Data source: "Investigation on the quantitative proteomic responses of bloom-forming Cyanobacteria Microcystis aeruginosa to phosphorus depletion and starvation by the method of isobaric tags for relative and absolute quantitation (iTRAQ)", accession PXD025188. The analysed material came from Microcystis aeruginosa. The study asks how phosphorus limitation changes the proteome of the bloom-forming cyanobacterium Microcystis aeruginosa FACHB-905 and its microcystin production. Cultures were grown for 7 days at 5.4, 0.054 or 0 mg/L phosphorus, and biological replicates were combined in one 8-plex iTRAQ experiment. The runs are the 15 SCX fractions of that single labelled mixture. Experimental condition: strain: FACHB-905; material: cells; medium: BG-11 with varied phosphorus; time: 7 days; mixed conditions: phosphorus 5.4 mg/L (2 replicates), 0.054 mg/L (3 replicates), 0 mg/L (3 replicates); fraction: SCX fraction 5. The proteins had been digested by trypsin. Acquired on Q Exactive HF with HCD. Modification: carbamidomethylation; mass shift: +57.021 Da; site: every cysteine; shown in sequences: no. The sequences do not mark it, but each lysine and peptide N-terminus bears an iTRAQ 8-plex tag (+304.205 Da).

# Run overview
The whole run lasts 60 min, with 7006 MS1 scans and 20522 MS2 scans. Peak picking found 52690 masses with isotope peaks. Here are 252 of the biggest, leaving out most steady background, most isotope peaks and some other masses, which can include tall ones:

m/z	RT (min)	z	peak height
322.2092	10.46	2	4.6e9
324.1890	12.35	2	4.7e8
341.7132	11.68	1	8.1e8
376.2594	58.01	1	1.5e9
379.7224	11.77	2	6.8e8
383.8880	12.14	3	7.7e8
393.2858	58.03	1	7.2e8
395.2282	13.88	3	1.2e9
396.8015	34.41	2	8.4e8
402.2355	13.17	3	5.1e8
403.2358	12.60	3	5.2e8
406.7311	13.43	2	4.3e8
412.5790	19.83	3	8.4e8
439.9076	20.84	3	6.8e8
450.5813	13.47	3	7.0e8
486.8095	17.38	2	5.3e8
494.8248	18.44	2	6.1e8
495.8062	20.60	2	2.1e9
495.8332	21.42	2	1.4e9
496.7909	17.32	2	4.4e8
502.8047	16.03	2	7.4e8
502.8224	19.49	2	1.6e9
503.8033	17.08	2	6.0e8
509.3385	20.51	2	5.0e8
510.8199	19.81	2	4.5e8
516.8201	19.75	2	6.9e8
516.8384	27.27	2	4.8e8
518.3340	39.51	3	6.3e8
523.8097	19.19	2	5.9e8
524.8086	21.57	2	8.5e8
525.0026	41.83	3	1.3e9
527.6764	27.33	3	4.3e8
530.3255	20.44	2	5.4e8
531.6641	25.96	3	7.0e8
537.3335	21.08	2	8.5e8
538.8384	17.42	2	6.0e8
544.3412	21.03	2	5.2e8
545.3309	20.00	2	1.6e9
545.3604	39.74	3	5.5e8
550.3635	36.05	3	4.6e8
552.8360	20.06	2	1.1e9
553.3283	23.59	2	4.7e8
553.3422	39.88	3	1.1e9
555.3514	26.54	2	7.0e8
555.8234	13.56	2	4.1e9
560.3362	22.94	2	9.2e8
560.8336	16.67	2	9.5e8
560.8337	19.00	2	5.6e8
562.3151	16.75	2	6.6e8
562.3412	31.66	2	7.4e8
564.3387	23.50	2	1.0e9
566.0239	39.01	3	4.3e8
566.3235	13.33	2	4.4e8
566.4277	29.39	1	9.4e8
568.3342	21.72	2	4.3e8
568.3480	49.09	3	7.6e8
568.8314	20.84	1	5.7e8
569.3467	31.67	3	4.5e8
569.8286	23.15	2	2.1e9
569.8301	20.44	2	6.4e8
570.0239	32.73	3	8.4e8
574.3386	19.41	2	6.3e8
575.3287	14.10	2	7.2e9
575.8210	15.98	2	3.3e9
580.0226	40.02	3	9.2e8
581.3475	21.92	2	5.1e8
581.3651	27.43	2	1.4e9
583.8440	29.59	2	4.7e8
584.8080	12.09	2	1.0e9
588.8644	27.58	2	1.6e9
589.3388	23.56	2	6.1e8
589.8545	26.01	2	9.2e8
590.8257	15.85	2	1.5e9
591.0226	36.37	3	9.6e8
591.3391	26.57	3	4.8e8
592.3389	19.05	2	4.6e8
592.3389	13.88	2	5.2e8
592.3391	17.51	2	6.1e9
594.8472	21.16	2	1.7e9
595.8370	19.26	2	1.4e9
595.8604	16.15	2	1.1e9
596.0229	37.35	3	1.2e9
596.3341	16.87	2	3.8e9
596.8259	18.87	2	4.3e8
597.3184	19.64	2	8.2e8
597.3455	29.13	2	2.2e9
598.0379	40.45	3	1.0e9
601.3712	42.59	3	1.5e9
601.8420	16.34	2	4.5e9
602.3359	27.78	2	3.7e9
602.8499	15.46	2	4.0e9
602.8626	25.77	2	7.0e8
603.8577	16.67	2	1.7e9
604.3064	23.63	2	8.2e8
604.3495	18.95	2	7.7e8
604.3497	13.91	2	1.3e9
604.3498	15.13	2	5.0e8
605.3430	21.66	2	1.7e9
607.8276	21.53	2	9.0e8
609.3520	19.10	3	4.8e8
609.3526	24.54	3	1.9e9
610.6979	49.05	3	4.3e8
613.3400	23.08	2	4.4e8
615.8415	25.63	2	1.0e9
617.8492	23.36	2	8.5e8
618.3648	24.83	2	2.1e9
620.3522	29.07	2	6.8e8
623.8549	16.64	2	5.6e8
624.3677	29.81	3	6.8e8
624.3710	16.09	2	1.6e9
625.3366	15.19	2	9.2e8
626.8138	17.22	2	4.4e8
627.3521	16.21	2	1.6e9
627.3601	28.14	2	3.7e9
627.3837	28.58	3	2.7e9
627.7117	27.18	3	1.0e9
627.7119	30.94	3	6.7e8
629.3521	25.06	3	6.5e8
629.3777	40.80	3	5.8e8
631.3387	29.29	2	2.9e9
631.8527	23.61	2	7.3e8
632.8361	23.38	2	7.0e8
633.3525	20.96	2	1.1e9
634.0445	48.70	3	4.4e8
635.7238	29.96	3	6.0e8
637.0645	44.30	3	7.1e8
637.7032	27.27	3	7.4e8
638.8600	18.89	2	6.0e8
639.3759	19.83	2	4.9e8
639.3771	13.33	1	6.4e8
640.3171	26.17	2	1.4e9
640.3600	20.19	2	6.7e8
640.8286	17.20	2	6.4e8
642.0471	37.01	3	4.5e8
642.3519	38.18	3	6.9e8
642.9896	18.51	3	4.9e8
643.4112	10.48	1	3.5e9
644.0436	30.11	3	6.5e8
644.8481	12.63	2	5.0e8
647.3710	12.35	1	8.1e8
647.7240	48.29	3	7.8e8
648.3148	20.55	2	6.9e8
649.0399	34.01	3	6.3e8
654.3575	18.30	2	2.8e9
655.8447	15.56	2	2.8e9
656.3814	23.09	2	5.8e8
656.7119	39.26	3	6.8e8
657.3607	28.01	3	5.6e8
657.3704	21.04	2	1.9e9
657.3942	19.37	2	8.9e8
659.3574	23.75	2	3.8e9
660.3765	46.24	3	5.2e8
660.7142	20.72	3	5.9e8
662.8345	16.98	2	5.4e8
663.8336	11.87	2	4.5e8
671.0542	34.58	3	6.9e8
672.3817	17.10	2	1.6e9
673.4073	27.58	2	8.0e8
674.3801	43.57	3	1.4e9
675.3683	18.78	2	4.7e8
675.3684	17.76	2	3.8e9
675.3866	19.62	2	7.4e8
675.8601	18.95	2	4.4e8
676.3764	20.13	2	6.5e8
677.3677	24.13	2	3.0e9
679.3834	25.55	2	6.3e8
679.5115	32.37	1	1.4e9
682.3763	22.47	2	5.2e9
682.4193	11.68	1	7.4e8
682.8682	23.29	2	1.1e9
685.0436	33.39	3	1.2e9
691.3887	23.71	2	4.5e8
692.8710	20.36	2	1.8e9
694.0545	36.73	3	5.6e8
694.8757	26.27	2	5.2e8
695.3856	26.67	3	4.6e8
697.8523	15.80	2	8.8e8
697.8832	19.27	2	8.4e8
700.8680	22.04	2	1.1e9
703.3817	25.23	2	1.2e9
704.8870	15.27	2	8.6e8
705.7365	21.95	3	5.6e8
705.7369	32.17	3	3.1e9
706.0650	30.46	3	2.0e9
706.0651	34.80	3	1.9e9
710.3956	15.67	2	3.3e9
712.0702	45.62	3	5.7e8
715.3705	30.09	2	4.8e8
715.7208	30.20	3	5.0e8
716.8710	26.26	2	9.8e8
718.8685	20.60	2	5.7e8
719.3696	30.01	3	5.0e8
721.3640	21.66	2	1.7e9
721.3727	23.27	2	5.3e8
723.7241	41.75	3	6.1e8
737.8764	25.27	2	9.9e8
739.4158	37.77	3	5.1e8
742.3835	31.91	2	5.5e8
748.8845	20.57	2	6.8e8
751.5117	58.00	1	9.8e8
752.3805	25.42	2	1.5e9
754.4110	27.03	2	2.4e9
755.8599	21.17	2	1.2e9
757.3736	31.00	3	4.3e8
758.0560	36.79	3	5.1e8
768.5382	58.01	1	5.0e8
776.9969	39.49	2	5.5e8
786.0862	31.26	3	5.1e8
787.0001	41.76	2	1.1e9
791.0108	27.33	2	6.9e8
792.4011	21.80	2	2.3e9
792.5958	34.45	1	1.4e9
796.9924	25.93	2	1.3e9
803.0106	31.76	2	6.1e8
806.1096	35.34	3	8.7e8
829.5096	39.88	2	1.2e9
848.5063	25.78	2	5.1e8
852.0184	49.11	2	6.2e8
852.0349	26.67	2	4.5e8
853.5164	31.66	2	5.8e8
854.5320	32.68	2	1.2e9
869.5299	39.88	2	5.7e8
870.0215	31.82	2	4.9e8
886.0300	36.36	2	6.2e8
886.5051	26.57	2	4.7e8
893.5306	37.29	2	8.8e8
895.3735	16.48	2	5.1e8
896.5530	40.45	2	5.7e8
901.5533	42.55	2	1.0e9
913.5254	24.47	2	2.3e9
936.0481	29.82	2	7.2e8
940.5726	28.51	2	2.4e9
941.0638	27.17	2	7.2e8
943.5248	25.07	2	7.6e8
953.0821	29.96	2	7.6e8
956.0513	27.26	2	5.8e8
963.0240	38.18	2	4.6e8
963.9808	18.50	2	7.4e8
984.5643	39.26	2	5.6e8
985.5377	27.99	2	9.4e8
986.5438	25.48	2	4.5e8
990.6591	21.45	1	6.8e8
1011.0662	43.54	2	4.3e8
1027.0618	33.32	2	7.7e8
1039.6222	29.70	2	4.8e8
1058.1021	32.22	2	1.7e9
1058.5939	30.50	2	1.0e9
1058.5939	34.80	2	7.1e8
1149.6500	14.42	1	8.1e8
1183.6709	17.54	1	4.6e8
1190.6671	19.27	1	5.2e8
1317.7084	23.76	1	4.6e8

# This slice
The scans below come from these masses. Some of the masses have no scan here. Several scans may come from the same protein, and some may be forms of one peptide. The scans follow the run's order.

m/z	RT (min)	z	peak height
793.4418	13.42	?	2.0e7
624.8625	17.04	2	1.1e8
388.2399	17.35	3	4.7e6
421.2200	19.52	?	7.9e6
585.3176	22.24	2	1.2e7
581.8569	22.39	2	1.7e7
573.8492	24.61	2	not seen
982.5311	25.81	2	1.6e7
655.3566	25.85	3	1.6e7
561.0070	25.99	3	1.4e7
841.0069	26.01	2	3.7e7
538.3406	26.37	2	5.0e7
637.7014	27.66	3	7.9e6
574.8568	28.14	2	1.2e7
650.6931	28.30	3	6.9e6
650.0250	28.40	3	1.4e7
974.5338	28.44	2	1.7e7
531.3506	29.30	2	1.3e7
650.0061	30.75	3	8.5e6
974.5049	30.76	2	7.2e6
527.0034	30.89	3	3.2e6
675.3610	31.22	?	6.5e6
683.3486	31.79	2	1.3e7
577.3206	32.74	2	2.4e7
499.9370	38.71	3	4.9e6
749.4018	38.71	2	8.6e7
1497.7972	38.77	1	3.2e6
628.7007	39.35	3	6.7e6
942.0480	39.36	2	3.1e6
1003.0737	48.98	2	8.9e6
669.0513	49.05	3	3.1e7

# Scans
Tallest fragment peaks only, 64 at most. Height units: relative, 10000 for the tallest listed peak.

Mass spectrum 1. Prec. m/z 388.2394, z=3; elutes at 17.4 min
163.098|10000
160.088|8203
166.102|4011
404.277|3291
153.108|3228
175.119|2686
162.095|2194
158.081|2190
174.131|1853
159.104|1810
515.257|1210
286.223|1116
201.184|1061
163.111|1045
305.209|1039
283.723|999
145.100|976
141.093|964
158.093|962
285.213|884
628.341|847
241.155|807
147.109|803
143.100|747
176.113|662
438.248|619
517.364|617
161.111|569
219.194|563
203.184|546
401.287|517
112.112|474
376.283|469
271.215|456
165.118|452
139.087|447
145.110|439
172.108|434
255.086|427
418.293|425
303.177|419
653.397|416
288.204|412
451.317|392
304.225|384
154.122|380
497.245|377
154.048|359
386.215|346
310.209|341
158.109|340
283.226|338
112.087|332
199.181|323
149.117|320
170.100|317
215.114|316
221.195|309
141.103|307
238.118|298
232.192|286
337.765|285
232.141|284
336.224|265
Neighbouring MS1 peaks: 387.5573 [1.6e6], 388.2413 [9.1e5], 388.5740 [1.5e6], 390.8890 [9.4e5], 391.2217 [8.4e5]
Assigned peaks: 175.12 is y1, 232.14 is y2, 303.18 is y3, 404.28 is b1, 517.36 is b2, 158.09 is y1-NH3, 215.11 is y2-NH3, 386.22 is y4-H2O, 515.26 is y5-H2O, 628.34 is y6-H2O, 376.28 is a1, 112.09 is R-NH3 immonium
Best hit: VILETAGR (95%)
Source protein: GUN4-like domain-containing protein (MAE_35780, B0JNH0)

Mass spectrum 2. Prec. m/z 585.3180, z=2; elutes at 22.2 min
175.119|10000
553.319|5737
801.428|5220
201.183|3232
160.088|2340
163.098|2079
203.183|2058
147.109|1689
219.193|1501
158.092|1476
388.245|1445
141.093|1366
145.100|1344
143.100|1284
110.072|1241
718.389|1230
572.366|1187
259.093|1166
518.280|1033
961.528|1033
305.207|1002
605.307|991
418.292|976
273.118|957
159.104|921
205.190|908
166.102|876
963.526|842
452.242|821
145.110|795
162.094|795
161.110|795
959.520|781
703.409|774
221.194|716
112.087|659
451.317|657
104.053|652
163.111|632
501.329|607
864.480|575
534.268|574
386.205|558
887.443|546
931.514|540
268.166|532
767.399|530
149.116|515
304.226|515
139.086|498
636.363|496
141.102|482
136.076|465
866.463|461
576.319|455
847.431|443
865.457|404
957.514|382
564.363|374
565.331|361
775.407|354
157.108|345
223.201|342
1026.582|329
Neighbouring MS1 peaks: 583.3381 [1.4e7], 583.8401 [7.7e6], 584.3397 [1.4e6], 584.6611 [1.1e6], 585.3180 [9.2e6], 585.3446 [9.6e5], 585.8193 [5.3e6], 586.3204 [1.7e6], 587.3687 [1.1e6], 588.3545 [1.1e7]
Assigned peaks: 175.12 is y1, 534.27 is y4, 605.31 is y5, 718.39 is y6, 452.24 is b1, 565.33 is b2, 636.36 is b3, 767.40 is b4, 157.11 is y1-H2O, 158.09 is y1-NH3, 273.12 is y2-NH3, 386.21 is y3-NH3, 501.33 is b2-CH4SO, 572.37 is b3-CH4SO, 703.41 is b4-CH4SO, 931.51 is b6-CH4SO, 553.32 is p-CH4SO++, 576.32 is p-H2O++, 104.05 is M immonium, 112.09 is R-NH3 immonium
Best hit: M[+15.9949]LAMIDR (99%)
Source protein: Polyphosphate kinase (ppk, B0JFJ0)

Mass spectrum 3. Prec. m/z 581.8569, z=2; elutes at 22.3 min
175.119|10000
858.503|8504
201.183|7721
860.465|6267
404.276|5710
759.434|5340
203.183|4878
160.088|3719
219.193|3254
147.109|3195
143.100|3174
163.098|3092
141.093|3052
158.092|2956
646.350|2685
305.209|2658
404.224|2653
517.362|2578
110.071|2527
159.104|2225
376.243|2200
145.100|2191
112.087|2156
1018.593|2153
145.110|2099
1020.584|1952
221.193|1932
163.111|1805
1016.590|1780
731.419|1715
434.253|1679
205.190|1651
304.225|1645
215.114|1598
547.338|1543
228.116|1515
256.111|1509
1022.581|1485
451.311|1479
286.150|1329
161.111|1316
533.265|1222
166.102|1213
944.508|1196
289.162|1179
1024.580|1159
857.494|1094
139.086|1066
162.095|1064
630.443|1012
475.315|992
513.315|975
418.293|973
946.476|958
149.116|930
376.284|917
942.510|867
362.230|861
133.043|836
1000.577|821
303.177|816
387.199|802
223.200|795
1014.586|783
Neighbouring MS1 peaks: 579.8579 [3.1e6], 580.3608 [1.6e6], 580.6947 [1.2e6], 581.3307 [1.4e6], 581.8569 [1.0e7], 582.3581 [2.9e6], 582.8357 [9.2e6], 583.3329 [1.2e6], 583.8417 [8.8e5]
Same neutral mass as scan 1, at another charge, but 5 min later. The peaks in common include that scan's b1, b2, y1 and y3.
Assigned peaks: 175.12 is y1, 303.18 is y3, 404.22 is y4, 533.27 is y5, 646.35 is y6, 759.43 is y7, 404.28 is b1, 517.36 is b2, 630.44 is b3, 158.09 is y1-NH3, 215.11 is y2-NH3, 286.15 is y3-NH3, 387.20 is y4-NH3, 376.28 is a1, 112.09 is R-NH3 immonium
Best hit: VILETAGR (99%)
Source protein: GUN4-like domain-containing protein (MAE_35780, B0JNH0)

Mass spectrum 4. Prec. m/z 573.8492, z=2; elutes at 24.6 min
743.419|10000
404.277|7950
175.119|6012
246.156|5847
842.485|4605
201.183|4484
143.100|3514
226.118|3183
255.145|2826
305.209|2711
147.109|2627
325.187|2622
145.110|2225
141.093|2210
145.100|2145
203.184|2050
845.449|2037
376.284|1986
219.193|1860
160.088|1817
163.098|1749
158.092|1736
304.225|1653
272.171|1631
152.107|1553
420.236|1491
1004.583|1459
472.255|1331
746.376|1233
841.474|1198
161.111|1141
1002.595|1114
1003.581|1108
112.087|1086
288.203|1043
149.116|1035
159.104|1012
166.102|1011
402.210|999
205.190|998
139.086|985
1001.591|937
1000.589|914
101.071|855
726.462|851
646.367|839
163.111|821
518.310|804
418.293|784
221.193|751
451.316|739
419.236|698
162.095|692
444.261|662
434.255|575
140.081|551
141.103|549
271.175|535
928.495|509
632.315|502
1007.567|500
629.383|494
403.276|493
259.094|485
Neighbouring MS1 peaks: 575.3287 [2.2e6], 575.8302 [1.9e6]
Assigned peaks: 175.12 is y1, 272.17 is y2, 419.24 is y3, 518.31 is y4, 646.37 is y5, 743.42 is y6, 404.28 is b1, 629.38 is b3, 158.09 is y1-NH3, 255.15 is y2-NH3, 402.21 is y3-NH3, 376.28 is a1, 325.19 is internal PQV, 472.26 is internal PQVF, 101.07 is Q immonium, 112.09 is R-NH3 immonium
Best hit: VPQVFPR (99%)
Source protein: Polyphosphate kinase (ppk, B0JFJ0)

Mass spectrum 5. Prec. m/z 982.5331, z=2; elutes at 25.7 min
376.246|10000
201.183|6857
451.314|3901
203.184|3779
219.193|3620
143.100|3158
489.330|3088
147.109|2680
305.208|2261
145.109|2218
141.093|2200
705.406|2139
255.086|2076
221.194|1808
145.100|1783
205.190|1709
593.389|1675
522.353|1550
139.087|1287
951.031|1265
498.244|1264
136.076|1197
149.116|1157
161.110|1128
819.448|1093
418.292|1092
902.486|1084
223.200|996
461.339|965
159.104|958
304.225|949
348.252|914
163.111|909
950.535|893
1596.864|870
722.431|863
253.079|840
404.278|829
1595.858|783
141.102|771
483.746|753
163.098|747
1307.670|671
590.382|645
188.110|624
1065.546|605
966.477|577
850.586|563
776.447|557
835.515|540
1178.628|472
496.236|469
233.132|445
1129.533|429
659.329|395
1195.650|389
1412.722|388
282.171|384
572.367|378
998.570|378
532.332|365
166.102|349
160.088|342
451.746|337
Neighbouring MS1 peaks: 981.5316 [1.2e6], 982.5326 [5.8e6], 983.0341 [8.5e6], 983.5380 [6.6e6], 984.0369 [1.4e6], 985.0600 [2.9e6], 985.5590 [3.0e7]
Assigned peaks: 451.31 is y1, 522.35 is y2, 593.39 is y3, 722.43 is y4, 835.52 is y5, 998.57 is y6, 376.25 is b1, 489.33 is b2, 590.38 is b3, 705.41 is b4, 819.45 is b5, 966.48 is b6, 1129.53 is b7, 1195.65 is y8-CH4SO, 572.37 is b3-H2O, 902.49 is b6-CH4SO, 1065.55 is b7-CH4SO, 1178.63 is b8-CH4SO, 1307.67 is b9-CH4SO, 348.25 is a1, 461.34 is a2, 950.54 is p-CH4SO++, 136.08 is Y immonium, 305.21 is intact tag, 951.03 is p-CH4SO++ 13C
Best hit: AITDNM[+15.9949]YLEAAK (99%)
Source protein: Malic enzyme (MAE_07860, B0JQE9)

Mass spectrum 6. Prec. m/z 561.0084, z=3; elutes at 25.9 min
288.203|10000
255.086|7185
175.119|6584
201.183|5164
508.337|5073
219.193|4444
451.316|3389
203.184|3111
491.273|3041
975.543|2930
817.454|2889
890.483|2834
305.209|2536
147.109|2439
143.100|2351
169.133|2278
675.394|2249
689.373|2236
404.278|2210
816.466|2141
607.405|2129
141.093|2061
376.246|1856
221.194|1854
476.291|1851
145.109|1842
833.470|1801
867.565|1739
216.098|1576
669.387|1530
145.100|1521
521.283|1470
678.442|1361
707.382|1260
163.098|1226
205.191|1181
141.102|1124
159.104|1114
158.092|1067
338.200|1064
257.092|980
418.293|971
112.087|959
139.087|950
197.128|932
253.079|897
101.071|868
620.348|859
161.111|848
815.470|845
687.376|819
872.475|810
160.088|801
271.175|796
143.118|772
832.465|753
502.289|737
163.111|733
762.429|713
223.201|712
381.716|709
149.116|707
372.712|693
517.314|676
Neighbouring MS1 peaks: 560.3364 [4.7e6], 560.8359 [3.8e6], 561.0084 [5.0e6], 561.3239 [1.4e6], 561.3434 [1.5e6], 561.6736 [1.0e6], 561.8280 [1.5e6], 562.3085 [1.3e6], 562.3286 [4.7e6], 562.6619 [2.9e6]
Assigned peaks: 451.32 is y1, 508.34 is y2, 607.41 is y3, 678.44 is y4, 376.25 is b1, 491.27 is b2, 675.39 is b4, 762.43 is b5, 890.48 is b6, 872.48 is b6-H2O, 101.07 is Q immonium, 305.21 is intact tag
Best hit: AN[+0.9840]AISQLAVGK (99%)
Source protein: Nucleic acid-binding protein (nbp1, B0JPE8)

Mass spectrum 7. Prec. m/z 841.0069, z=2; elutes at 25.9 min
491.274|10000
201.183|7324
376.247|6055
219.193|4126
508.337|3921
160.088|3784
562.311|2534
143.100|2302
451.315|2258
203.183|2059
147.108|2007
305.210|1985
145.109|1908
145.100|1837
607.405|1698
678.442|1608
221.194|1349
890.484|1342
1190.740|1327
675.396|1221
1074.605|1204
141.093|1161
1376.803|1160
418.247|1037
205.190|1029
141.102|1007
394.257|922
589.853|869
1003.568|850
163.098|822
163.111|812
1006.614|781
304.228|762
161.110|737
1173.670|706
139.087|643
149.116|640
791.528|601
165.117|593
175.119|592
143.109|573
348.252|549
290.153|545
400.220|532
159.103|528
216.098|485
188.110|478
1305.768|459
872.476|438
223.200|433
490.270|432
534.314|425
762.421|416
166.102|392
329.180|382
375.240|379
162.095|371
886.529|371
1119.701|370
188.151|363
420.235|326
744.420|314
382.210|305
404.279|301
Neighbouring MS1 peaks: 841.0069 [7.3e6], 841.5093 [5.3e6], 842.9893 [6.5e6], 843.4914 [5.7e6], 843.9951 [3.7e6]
Same neutral mass as scan 6, at another charge and at about the same time. Shared peaks include scan 6's b2, b4, b5, b6, y1, y2, y3 and y4.
Assigned peaks: 451.32 is y1, 508.34 is y2, 607.41 is y3, 678.44 is y4, 791.53 is y5, 1006.61 is y7, 1119.70 is y8, 1190.74 is y9, 1305.77 is y10, 376.25 is b1, 491.27 is b2, 562.31 is b3, 675.40 is b4, 762.42 is b5, 890.48 is b6, 1003.57 is b7, 1074.61 is b8, 1173.67 is b9, 744.42 is b5-H2O, 872.48 is b6-H2O, 348.25 is a1, 534.31 is a3, 216.10 is internal SQ, 329.18 is internal ISQ, 400.22 is internal AISQ, 305.21 is intact tag
Best hit: AN[+0.9840]AISQLAVGK (99%)
Source protein: Nucleic acid-binding protein (nbp1, B0JPE8)

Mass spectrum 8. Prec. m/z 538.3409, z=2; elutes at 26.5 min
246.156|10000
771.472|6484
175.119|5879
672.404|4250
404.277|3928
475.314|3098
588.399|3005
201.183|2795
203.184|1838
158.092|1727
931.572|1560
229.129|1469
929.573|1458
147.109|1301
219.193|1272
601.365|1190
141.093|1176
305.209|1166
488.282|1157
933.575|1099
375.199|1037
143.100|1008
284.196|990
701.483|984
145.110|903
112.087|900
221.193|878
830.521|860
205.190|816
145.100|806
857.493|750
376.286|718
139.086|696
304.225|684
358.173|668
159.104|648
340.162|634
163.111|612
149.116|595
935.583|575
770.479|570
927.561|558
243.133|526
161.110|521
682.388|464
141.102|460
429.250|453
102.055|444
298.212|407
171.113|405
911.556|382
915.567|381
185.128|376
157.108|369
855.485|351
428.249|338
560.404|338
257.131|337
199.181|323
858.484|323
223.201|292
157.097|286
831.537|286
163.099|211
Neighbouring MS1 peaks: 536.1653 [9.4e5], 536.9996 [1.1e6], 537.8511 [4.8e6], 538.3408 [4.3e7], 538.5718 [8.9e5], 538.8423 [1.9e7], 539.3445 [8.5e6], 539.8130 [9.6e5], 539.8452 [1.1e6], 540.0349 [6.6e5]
Assigned peaks: 175.12 is y1, 246.16 is y2, 375.20 is y3, 488.28 is y4, 601.37 is y5, 672.40 is y6, 404.28 is b1, 475.31 is b2, 588.40 is b3, 701.48 is b4, 830.52 is b5, 157.11 is y1-H2O, 158.09 is y1-NH3, 229.13 is y2-NH3, 358.17 is y3-NH3, 376.29 is a1, 560.40 is a3, 185.13 is internal AL, 243.13 is internal IE, 298.21 is internal ALI, 102.06 is E immonium, 112.09 is R-NH3 immonium
Best hit: VALIEAR (99%)
Source protein: GUN4-like domain-containing protein (MAE_35780, B0JNH0)

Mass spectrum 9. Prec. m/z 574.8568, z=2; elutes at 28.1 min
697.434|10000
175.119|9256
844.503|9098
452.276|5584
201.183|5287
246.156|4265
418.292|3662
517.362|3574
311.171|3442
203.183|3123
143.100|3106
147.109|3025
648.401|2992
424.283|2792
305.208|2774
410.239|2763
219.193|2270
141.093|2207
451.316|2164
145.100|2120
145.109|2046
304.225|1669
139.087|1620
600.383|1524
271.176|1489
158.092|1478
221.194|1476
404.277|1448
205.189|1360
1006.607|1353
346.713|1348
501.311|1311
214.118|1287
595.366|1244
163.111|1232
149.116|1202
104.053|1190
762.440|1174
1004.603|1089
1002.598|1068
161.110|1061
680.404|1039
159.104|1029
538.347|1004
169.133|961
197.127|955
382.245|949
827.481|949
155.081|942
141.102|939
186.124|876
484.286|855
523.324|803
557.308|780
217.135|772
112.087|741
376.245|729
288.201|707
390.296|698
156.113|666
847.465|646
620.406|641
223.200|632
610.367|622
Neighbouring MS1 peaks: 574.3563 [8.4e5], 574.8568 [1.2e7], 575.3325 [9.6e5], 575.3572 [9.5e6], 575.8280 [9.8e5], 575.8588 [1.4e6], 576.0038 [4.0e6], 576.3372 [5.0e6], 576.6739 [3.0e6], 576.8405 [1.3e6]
Assigned peaks: 175.12 is y1, 288.20 is y2, 501.31 is y4, 600.38 is y5, 697.43 is y6, 452.28 is b1, 648.40 is b3, 762.44 is b4, 158.09 is y1-NH3, 271.18 is y2-NH3, 484.29 is y4-NH3, 680.40 is y6-NH3, 424.28 is a1, 620.41 is a3, 311.17 is internal PVN, 410.24 is internal PVNV, 523.32 is internal PVNVI, 112.09 is R-NH3 immonium
Best hit: FPVNVIR (99%)
Source protein: GUN4-like domain-containing protein (MAE_35780, B0JNH0)

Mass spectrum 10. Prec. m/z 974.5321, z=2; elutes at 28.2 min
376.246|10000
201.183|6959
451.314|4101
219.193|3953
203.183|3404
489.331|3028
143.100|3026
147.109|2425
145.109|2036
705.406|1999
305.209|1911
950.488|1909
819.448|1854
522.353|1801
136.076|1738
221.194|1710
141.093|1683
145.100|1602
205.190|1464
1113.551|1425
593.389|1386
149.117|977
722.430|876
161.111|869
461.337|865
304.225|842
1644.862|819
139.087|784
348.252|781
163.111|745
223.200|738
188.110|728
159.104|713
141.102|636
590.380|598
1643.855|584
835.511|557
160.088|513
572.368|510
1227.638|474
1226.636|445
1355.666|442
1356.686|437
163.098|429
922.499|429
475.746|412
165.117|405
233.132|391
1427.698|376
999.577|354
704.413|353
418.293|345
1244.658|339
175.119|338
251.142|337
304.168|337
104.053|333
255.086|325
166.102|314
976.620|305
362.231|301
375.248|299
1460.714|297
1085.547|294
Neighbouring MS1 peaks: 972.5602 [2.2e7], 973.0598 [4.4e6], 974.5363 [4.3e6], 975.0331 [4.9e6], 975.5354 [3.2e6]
Compared with scan 5, this peptide measures about 16.00 Da lighter. Shared peaks include scan 5's b3, b4, b5, y1, y2, y3, y4 and y5. Shifted by that mass: that scan's b6 to 950.49, b7 to 1113.55.
Assigned peaks: 451.31 is y1, 522.35 is y2, 593.39 is y3, 722.43 is y4, 835.51 is y5, 376.25 is b1, 489.33 is b2, 590.38 is b3, 705.41 is b4, 819.45 is b5, 950.49 is b6, 1113.55 is b7, 1226.64 is b8, 1355.67 is b9, 704.41 is y4-H2O, 572.37 is b3-H2O, 348.25 is a1, 461.34 is a2, 922.50 is a6, 104.05 is M immonium, 136.08 is Y immonium, 305.21 is intact tag, 1227.64 is b8 13C
Best hit: AITDNMYLEAAK (99%)
Source protein: Malic enzyme (MAE_07860, B0JQE9)

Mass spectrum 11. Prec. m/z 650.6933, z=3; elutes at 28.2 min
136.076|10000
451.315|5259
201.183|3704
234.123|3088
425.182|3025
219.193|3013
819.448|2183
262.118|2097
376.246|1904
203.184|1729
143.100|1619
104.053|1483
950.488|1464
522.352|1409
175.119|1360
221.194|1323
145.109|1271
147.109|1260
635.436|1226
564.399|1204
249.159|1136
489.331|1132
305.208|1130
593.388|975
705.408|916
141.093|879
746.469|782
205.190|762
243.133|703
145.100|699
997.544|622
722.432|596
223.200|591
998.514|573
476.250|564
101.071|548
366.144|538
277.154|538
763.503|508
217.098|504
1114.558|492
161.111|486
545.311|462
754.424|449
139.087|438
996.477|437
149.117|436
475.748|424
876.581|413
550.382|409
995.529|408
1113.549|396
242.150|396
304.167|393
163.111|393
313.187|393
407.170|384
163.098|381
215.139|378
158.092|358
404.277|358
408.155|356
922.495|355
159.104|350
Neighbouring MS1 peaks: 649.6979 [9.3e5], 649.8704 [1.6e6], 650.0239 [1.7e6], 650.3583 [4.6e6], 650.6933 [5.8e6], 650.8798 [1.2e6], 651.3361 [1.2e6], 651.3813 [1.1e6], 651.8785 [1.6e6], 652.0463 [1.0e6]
Assigned peaks: 451.32 is y1, 522.35 is y2, 593.39 is y3, 722.43 is y4, 376.25 is b1, 489.33 is b2, 705.41 is b4, 819.45 is b5, 950.49 is b6, 1113.55 is b7, 922.50 is a6, 104.05 is M immonium, 136.08 is Y immonium, 305.21 is intact tag, 1114.56 is b7 13C
Best hit: AITDNMYLEAAK isolated at M+2 (99%)
Source protein: Malic enzyme (MAE_07860, B0JQE9)

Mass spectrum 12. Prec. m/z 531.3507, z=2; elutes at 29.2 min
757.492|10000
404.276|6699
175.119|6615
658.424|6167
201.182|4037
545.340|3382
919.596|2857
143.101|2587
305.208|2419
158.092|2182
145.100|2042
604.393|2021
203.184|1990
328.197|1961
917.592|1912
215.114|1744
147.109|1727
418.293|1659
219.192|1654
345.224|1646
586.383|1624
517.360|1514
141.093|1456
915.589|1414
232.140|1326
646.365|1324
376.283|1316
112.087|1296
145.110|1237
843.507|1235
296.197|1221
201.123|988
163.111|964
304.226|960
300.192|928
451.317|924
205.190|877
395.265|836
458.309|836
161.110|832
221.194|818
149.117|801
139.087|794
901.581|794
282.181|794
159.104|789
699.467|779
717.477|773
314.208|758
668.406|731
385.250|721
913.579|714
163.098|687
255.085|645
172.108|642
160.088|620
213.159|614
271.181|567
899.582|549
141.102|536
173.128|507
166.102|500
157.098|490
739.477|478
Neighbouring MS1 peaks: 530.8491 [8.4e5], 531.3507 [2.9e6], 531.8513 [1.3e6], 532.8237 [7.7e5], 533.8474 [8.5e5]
Assigned peaks: 175.12 is y1, 232.14 is y2, 345.22 is y3, 458.31 is y4, 545.34 is y5, 658.42 is y6, 404.28 is b1, 517.36 is b2, 604.39 is b3, 717.48 is b4, 158.09 is y1-NH3, 215.11 is y2-NH3, 328.20 is y3-NH3, 586.38 is b3-H2O, 699.47 is b4-H2O, 376.28 is a1, 296.20 is internal ISI-H2O, 314.21 is internal ISI, 112.09 is R-NH3 immonium
Best hit: VISIIGR (99%)
Source protein: Polyphosphate kinase (ppk, B0JFJ0)

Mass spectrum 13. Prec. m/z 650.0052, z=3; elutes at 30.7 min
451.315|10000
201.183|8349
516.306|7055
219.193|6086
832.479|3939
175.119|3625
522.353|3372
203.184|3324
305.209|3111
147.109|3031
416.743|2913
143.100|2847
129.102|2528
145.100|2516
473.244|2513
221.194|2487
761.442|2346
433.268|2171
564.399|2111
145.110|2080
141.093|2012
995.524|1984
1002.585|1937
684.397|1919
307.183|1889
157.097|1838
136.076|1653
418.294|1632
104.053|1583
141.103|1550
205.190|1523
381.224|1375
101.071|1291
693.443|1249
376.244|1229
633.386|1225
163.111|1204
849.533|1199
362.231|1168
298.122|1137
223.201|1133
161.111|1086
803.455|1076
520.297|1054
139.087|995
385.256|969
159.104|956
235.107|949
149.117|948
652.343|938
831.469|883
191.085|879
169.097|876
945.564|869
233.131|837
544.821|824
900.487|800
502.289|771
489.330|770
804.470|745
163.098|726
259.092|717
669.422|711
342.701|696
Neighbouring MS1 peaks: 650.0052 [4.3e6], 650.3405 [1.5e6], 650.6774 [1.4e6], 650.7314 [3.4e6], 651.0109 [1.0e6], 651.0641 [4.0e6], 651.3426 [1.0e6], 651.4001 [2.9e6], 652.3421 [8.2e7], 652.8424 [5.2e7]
Assigned peaks: 451.32 is y1, 522.35 is y2, 669.42 is y3, 516.31 is b2, 684.40 is b4, 831.47 is b5, 900.49 is b6-H2O, 104.05 is M immonium, 305.21 is intact tag
Best hit: PNPAFSMDDFAK (99%)
Source protein: Nucleic acid-binding protein (nbp1, B0JPE8)

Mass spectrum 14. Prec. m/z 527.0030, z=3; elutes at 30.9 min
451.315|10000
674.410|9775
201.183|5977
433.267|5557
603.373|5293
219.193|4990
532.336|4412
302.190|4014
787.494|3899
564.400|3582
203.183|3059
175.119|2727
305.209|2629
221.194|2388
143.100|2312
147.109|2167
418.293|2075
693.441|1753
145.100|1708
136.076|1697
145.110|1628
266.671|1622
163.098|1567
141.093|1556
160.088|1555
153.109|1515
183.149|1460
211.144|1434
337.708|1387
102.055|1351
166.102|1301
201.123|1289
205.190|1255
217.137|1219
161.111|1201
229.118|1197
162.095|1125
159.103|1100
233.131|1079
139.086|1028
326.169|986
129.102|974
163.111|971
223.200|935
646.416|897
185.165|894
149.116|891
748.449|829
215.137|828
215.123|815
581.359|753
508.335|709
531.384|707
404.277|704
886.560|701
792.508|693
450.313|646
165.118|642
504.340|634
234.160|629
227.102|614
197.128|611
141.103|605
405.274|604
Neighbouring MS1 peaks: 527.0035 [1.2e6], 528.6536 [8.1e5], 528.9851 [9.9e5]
Assigned peaks: 451.32 is y1, 564.40 is y2, 693.44 is y3, 792.51 is y4, 433.27 is b1, 532.34 is b2, 603.37 is b3, 674.41 is b4, 787.49 is b5, 886.56 is b6, 405.27 is a1, 504.34 is a2, 646.42 is a4, 102.06 is E immonium, 305.21 is intact tag
Best hit: QVAALVELK (99%)
Source protein: Polyphosphate kinase (ppk, B0JFJ0)

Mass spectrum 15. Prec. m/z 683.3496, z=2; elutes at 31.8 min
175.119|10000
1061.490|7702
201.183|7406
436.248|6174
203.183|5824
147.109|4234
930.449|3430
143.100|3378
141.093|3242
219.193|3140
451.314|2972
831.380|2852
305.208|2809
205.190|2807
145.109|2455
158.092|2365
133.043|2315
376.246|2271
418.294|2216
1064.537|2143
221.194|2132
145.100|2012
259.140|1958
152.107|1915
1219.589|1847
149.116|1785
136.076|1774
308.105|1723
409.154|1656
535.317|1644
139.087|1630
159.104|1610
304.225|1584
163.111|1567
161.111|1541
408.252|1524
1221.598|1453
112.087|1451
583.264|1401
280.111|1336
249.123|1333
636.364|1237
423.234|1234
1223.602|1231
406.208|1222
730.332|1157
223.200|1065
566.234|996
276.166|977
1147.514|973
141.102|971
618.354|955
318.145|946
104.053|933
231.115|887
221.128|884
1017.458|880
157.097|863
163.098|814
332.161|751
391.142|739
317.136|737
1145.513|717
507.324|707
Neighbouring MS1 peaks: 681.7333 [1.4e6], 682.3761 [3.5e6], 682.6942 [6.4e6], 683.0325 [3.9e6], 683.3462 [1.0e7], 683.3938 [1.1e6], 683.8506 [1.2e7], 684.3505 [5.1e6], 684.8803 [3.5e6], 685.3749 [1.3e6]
Assigned peaks: 175.12 is y1, 276.17 is y2, 423.23 is y3, 583.26 is y4, 730.33 is y5, 831.38 is y6, 930.45 is y7, 436.25 is b1, 535.32 is b2, 636.36 is b3, 158.09 is y1-NH3, 259.14 is y2-NH3, 406.21 is y3-NH3, 566.23 is y4-NH3, 618.35 is b3-H2O, 408.25 is a1, 507.32 is a2, 391.14 is internal TFC-H2O, 409.15 is internal TFC, 104.05 is M immonium, 112.09 is R-NH3 immonium, 133.04 is C(cam) immonium
Best hit: MVTFCFTR (99%)
Source protein: GUN4-like domain-containing protein (MAE_35780, B0JNH0)

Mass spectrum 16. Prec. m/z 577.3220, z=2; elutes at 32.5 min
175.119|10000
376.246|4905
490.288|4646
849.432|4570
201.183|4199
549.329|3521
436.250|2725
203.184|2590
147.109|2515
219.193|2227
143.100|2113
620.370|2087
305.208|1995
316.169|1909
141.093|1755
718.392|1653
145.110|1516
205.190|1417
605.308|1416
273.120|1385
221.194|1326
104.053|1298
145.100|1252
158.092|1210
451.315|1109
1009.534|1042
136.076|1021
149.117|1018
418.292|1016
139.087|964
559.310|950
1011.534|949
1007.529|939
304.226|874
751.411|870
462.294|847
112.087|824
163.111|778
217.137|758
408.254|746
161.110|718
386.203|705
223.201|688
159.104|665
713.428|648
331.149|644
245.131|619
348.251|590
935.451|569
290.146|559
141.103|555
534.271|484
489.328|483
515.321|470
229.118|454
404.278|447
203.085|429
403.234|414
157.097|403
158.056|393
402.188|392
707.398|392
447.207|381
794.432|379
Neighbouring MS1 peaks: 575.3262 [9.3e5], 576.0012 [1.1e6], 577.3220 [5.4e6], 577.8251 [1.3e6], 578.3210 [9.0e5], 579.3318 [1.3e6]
Compared with scan 2, the neutral mass is about 15.99 Da lighter. The peaks in common include scan 2's y1, y4, y5 and y6. Moved by the same mass: scan 2's b1 to 436.25, b2 to 549.33, b3 to 620.37, b4 to 751.41.
Assigned peaks: 175.12 is y1, 290.15 is y2, 403.23 is y3, 534.27 is y4, 605.31 is y5, 718.39 is y6, 436.25 is b1, 549.33 is b2, 620.37 is b3, 751.41 is b4, 158.09 is y1-NH3, 273.12 is y2-NH3, 386.20 is y3-NH3, 408.25 is a1, 316.17 is internal LAM, 104.05 is M immonium, 112.09 is R-NH3 immonium
Best hit: MLAMIDR (99%)
Source protein: Polyphosphate kinase (ppk, B0JFJ0)

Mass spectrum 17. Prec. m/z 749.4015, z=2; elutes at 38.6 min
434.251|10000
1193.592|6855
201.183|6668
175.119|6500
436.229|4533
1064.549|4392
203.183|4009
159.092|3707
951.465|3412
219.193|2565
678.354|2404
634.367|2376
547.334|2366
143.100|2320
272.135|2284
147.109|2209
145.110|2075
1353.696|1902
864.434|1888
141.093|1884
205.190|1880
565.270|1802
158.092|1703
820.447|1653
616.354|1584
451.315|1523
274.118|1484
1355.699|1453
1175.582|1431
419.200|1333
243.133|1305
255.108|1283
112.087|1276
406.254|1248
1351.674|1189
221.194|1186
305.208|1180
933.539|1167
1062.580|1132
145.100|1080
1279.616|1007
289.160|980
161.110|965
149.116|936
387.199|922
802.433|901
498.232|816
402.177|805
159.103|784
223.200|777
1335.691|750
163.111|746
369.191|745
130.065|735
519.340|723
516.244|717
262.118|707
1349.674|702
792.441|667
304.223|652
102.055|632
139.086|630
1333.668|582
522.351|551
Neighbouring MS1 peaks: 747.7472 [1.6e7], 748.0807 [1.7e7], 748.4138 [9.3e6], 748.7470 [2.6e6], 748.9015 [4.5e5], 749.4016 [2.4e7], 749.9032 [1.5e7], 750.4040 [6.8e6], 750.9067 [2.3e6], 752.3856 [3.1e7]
Assigned peaks: 175.12 is y1, 289.16 is y2, 436.23 is y3, 565.27 is y4, 678.35 is y5, 864.43 is y6, 951.47 is y7, 1064.55 is y8, 434.25 is b1, 547.33 is b2, 634.37 is b3, 820.45 is b4, 933.54 is b5, 1062.58 is b6, 158.09 is y1-NH3, 272.14 is y2-NH3, 419.20 is y3-NH3, 616.35 is b3-H2O, 802.43 is b4-H2O, 406.25 is a1, 519.34 is a2, 243.13 is internal LE, 262.12 is internal FN, 274.12 is internal SW, 369.19 is internal LSW-H2O, 387.20 is internal LSW, 516.24 is internal SWLE, 102.06 is E immonium, 112.09 is R-NH3 immonium, 159.09 is W immonium
Best hit: ELSWLEFNR (99%)
Source protein: Polyphosphate kinase (ppk, B0JFJ0)

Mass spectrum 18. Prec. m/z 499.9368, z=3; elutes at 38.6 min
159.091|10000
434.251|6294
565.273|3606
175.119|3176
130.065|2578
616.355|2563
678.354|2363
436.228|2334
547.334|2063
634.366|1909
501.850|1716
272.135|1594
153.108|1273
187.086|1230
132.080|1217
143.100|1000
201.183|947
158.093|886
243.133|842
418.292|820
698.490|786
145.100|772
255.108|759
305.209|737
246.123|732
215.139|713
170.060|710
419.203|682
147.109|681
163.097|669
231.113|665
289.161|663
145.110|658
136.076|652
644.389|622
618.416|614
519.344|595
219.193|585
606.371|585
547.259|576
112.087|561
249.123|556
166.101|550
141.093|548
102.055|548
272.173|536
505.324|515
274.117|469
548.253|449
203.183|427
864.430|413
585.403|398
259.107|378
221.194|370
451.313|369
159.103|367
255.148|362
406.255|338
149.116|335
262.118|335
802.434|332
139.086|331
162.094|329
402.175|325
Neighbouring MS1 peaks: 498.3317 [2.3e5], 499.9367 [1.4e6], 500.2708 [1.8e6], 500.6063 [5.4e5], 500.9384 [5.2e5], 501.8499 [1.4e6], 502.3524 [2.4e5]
The same neutral mass as scan 17, in a different charge state and at about the same time. Shared peaks include scan 17's b2, b3, y1, y2, y3, y4, y5 and y6.
Assigned peaks: 175.12 is y1, 289.16 is y2, 436.23 is y3, 565.27 is y4, 678.35 is y5, 864.43 is y6, 434.25 is b1, 547.33 is b2, 634.37 is b3, 158.09 is y1-NH3, 272.14 is y2-NH3, 419.20 is y3-NH3, 547.26 is y4-H2O, 548.25 is y4-NH3, 616.36 is b3-H2O, 802.43 is b4-H2O, 406.26 is a1, 519.34 is a2, 606.37 is a3, 215.14 is internal LE-CO, 243.13 is internal LE, 246.12 is internal SW-CO, 262.12 is internal FN, 274.12 is internal SW, 102.06 is E immonium, 112.09 is R-NH3 immonium, 159.09 is W immonium, 305.21 is intact tag
Best hit: ELSWLEFNR (99%)
Source protein: Polyphosphate kinase (ppk, B0JFJ0)

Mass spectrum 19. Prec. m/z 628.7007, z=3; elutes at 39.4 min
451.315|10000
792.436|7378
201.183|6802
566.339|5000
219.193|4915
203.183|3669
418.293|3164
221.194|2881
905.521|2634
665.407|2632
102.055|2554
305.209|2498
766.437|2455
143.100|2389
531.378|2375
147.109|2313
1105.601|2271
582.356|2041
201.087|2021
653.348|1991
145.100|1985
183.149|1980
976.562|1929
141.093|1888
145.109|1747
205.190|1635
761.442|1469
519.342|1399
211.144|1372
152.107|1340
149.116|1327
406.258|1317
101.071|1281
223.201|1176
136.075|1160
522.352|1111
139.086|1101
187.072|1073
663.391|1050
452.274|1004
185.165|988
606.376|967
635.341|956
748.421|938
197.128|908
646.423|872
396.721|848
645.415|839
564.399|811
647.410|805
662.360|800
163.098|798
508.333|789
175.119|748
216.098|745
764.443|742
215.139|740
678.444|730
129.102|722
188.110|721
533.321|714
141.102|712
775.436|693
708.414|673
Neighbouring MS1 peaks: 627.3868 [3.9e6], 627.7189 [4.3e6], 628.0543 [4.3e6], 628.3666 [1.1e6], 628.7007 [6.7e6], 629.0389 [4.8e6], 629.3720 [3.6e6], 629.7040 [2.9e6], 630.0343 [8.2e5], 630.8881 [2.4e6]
Assigned peaks: 451.32 is y1, 566.34 is y2, 665.41 is y3, 406.26 is b1, 519.34 is b2, 606.38 is b3, 792.44 is b5, 905.52 is b6, 976.56 is b7, 1105.60 is b8, 647.41 is y3-H2O, 764.44 is a5, 102.06 is E immonium, 305.21 is intact tag
Best hit: TLSADIAELVDK isolated at M+1 (99%)
Source protein: Bifunctional NAD(P)H-hydrate repair enzyme (nnrD, B0JW32)

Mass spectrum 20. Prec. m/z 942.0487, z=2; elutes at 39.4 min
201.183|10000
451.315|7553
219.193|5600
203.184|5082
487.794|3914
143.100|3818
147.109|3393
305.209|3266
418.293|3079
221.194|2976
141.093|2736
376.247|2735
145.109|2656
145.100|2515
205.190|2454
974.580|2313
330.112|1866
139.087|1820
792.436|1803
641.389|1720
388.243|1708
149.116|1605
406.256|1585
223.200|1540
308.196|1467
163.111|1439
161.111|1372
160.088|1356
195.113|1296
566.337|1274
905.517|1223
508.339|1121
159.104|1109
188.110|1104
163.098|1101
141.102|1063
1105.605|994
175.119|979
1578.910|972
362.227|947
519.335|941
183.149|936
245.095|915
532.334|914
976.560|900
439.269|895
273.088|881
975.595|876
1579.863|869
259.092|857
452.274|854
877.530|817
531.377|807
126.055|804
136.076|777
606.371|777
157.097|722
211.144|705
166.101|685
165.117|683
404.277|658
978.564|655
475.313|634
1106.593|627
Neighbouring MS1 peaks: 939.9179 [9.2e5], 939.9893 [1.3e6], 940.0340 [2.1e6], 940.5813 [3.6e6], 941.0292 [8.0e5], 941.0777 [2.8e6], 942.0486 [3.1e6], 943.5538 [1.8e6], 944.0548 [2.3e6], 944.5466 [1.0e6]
Assigned peaks: 451.32 is y1, 566.34 is y2, 978.56 is y6, 406.26 is b1, 519.34 is b2, 606.37 is b3, 792.44 is b5, 905.52 is b6, 976.56 is b7, 1105.61 is b8, 305.21 is intact tag
Best hit: TLSADIAELVDK (99%)
Source protein: Bifunctional NAD(P)H-hydrate repair enzyme (nnrD, B0JW32)

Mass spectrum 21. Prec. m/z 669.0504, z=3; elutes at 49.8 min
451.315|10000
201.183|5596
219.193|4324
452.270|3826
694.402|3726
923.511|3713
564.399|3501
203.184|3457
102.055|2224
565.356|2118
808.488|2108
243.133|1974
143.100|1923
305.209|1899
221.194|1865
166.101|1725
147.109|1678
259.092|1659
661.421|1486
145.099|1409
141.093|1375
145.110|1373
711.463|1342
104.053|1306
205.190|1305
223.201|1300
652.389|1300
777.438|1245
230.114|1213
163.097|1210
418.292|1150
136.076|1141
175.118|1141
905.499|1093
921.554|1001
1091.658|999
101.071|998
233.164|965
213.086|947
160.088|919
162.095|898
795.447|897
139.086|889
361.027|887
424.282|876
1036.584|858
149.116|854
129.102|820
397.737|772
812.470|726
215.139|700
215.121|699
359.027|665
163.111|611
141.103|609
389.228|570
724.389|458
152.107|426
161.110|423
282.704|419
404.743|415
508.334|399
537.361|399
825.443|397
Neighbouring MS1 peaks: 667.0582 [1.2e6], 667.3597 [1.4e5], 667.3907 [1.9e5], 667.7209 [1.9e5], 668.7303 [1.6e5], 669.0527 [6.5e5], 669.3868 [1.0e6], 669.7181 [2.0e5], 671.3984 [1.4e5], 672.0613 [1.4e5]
Assigned peaks: 451.32 is y1, 508.33 is y2, 652.39 is y4, 661.42 is b4, 808.49 is b5, 921.55 is b6, 1091.66 is b8, 104.05 is M immonium, 305.21 is intact tag
Best hit: GLSVFLLGMMGSGK (98%)
Source protein: Shikimate kinase (aroK, B0JFW8)

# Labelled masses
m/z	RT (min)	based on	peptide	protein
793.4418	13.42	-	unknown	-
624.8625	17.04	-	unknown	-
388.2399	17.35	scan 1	VILETAGR	GUN4-like domain-containing protein (B0JNH0)
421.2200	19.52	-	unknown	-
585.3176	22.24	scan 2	M[+15.9949]LAMIDR	ppk
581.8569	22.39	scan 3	VILETAGR	GUN4-like domain-containing protein (B0JNH0)
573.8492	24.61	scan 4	VPQVFPR	ppk
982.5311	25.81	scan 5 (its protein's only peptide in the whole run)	AITDNM[+15.9949]YLEAAK	Malic enzyme (B0JQE9) (rests on one peptide)
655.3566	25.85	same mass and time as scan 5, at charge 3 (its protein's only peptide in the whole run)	AITDNM[+15.9949]YLEAAK	Malic enzyme (B0JQE9) (rests on one peptide)
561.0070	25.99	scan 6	AN[+0.9840]AISQLAVGK	nbp1
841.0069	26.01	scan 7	AN[+0.9840]AISQLAVGK	nbp1
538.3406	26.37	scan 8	VALIEAR	GUN4-like domain-containing protein (B0JNH0)
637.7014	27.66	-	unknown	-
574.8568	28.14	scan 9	FPVNVIR	GUN4-like domain-containing protein (B0JNH0)
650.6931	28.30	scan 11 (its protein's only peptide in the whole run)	AITDNMYLEAAK isolated at M+2	Malic enzyme (B0JQE9) (rests on one peptide)
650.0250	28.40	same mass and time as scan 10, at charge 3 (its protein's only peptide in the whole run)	AITDNMYLEAAK	Malic enzyme (B0JQE9) (rests on one peptide)
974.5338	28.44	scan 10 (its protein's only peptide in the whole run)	AITDNMYLEAAK	Malic enzyme (B0JQE9) (rests on one peptide)
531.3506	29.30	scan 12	VISIIGR	ppk
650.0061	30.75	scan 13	PNPAFSMDDFAK	nbp1
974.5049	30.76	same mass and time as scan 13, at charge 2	PNPAFSMDDFAK	nbp1
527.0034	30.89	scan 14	QVAALVELK	ppk
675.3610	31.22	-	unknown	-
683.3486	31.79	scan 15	MVTFCFTR	GUN4-like domain-containing protein (B0JNH0)
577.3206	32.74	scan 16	MLAMIDR	ppk
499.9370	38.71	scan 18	ELSWLEFNR	ppk
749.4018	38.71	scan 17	ELSWLEFNR	ppk
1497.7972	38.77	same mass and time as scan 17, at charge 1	ELSWLEFNR	ppk
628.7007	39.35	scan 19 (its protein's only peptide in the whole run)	TLSADIAELVDK isolated at M+1	nnrD (rests on one peptide)
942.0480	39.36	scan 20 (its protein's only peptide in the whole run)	TLSADIAELVDK	nnrD (rests on one peptide)
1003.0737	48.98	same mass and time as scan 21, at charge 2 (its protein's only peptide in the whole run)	GLSVFLLGMMGSGK	aroK (rests on one peptide)
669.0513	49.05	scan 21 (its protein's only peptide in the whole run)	GLSVFLLGMMGSGK	aroK (rests on one peptide)

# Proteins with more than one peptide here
- Scans 1, 3, 8, 9 and 15: 4 peptides of GUN4-like domain-containing protein (MAE_35780, B0JNH0). These scans cover residues 22-28, 60-67, 80-86 and 174-181 of its 187 residues.
- Scans 2, 4, 12, 14, 16, 17 and 18: 5 peptides of Polyphosphate kinase (ppk, B0JFJ0). These scans cover residues 23-31, 190-196, 427-435, 546-552 and 614-620 of its 722 residues.
- Scans 6, 7 and 13: 2 peptides of Nucleic acid-binding protein (nbp1, B0JPE8). These scans cover residues 3-14 and 182-192 of its 293 residues.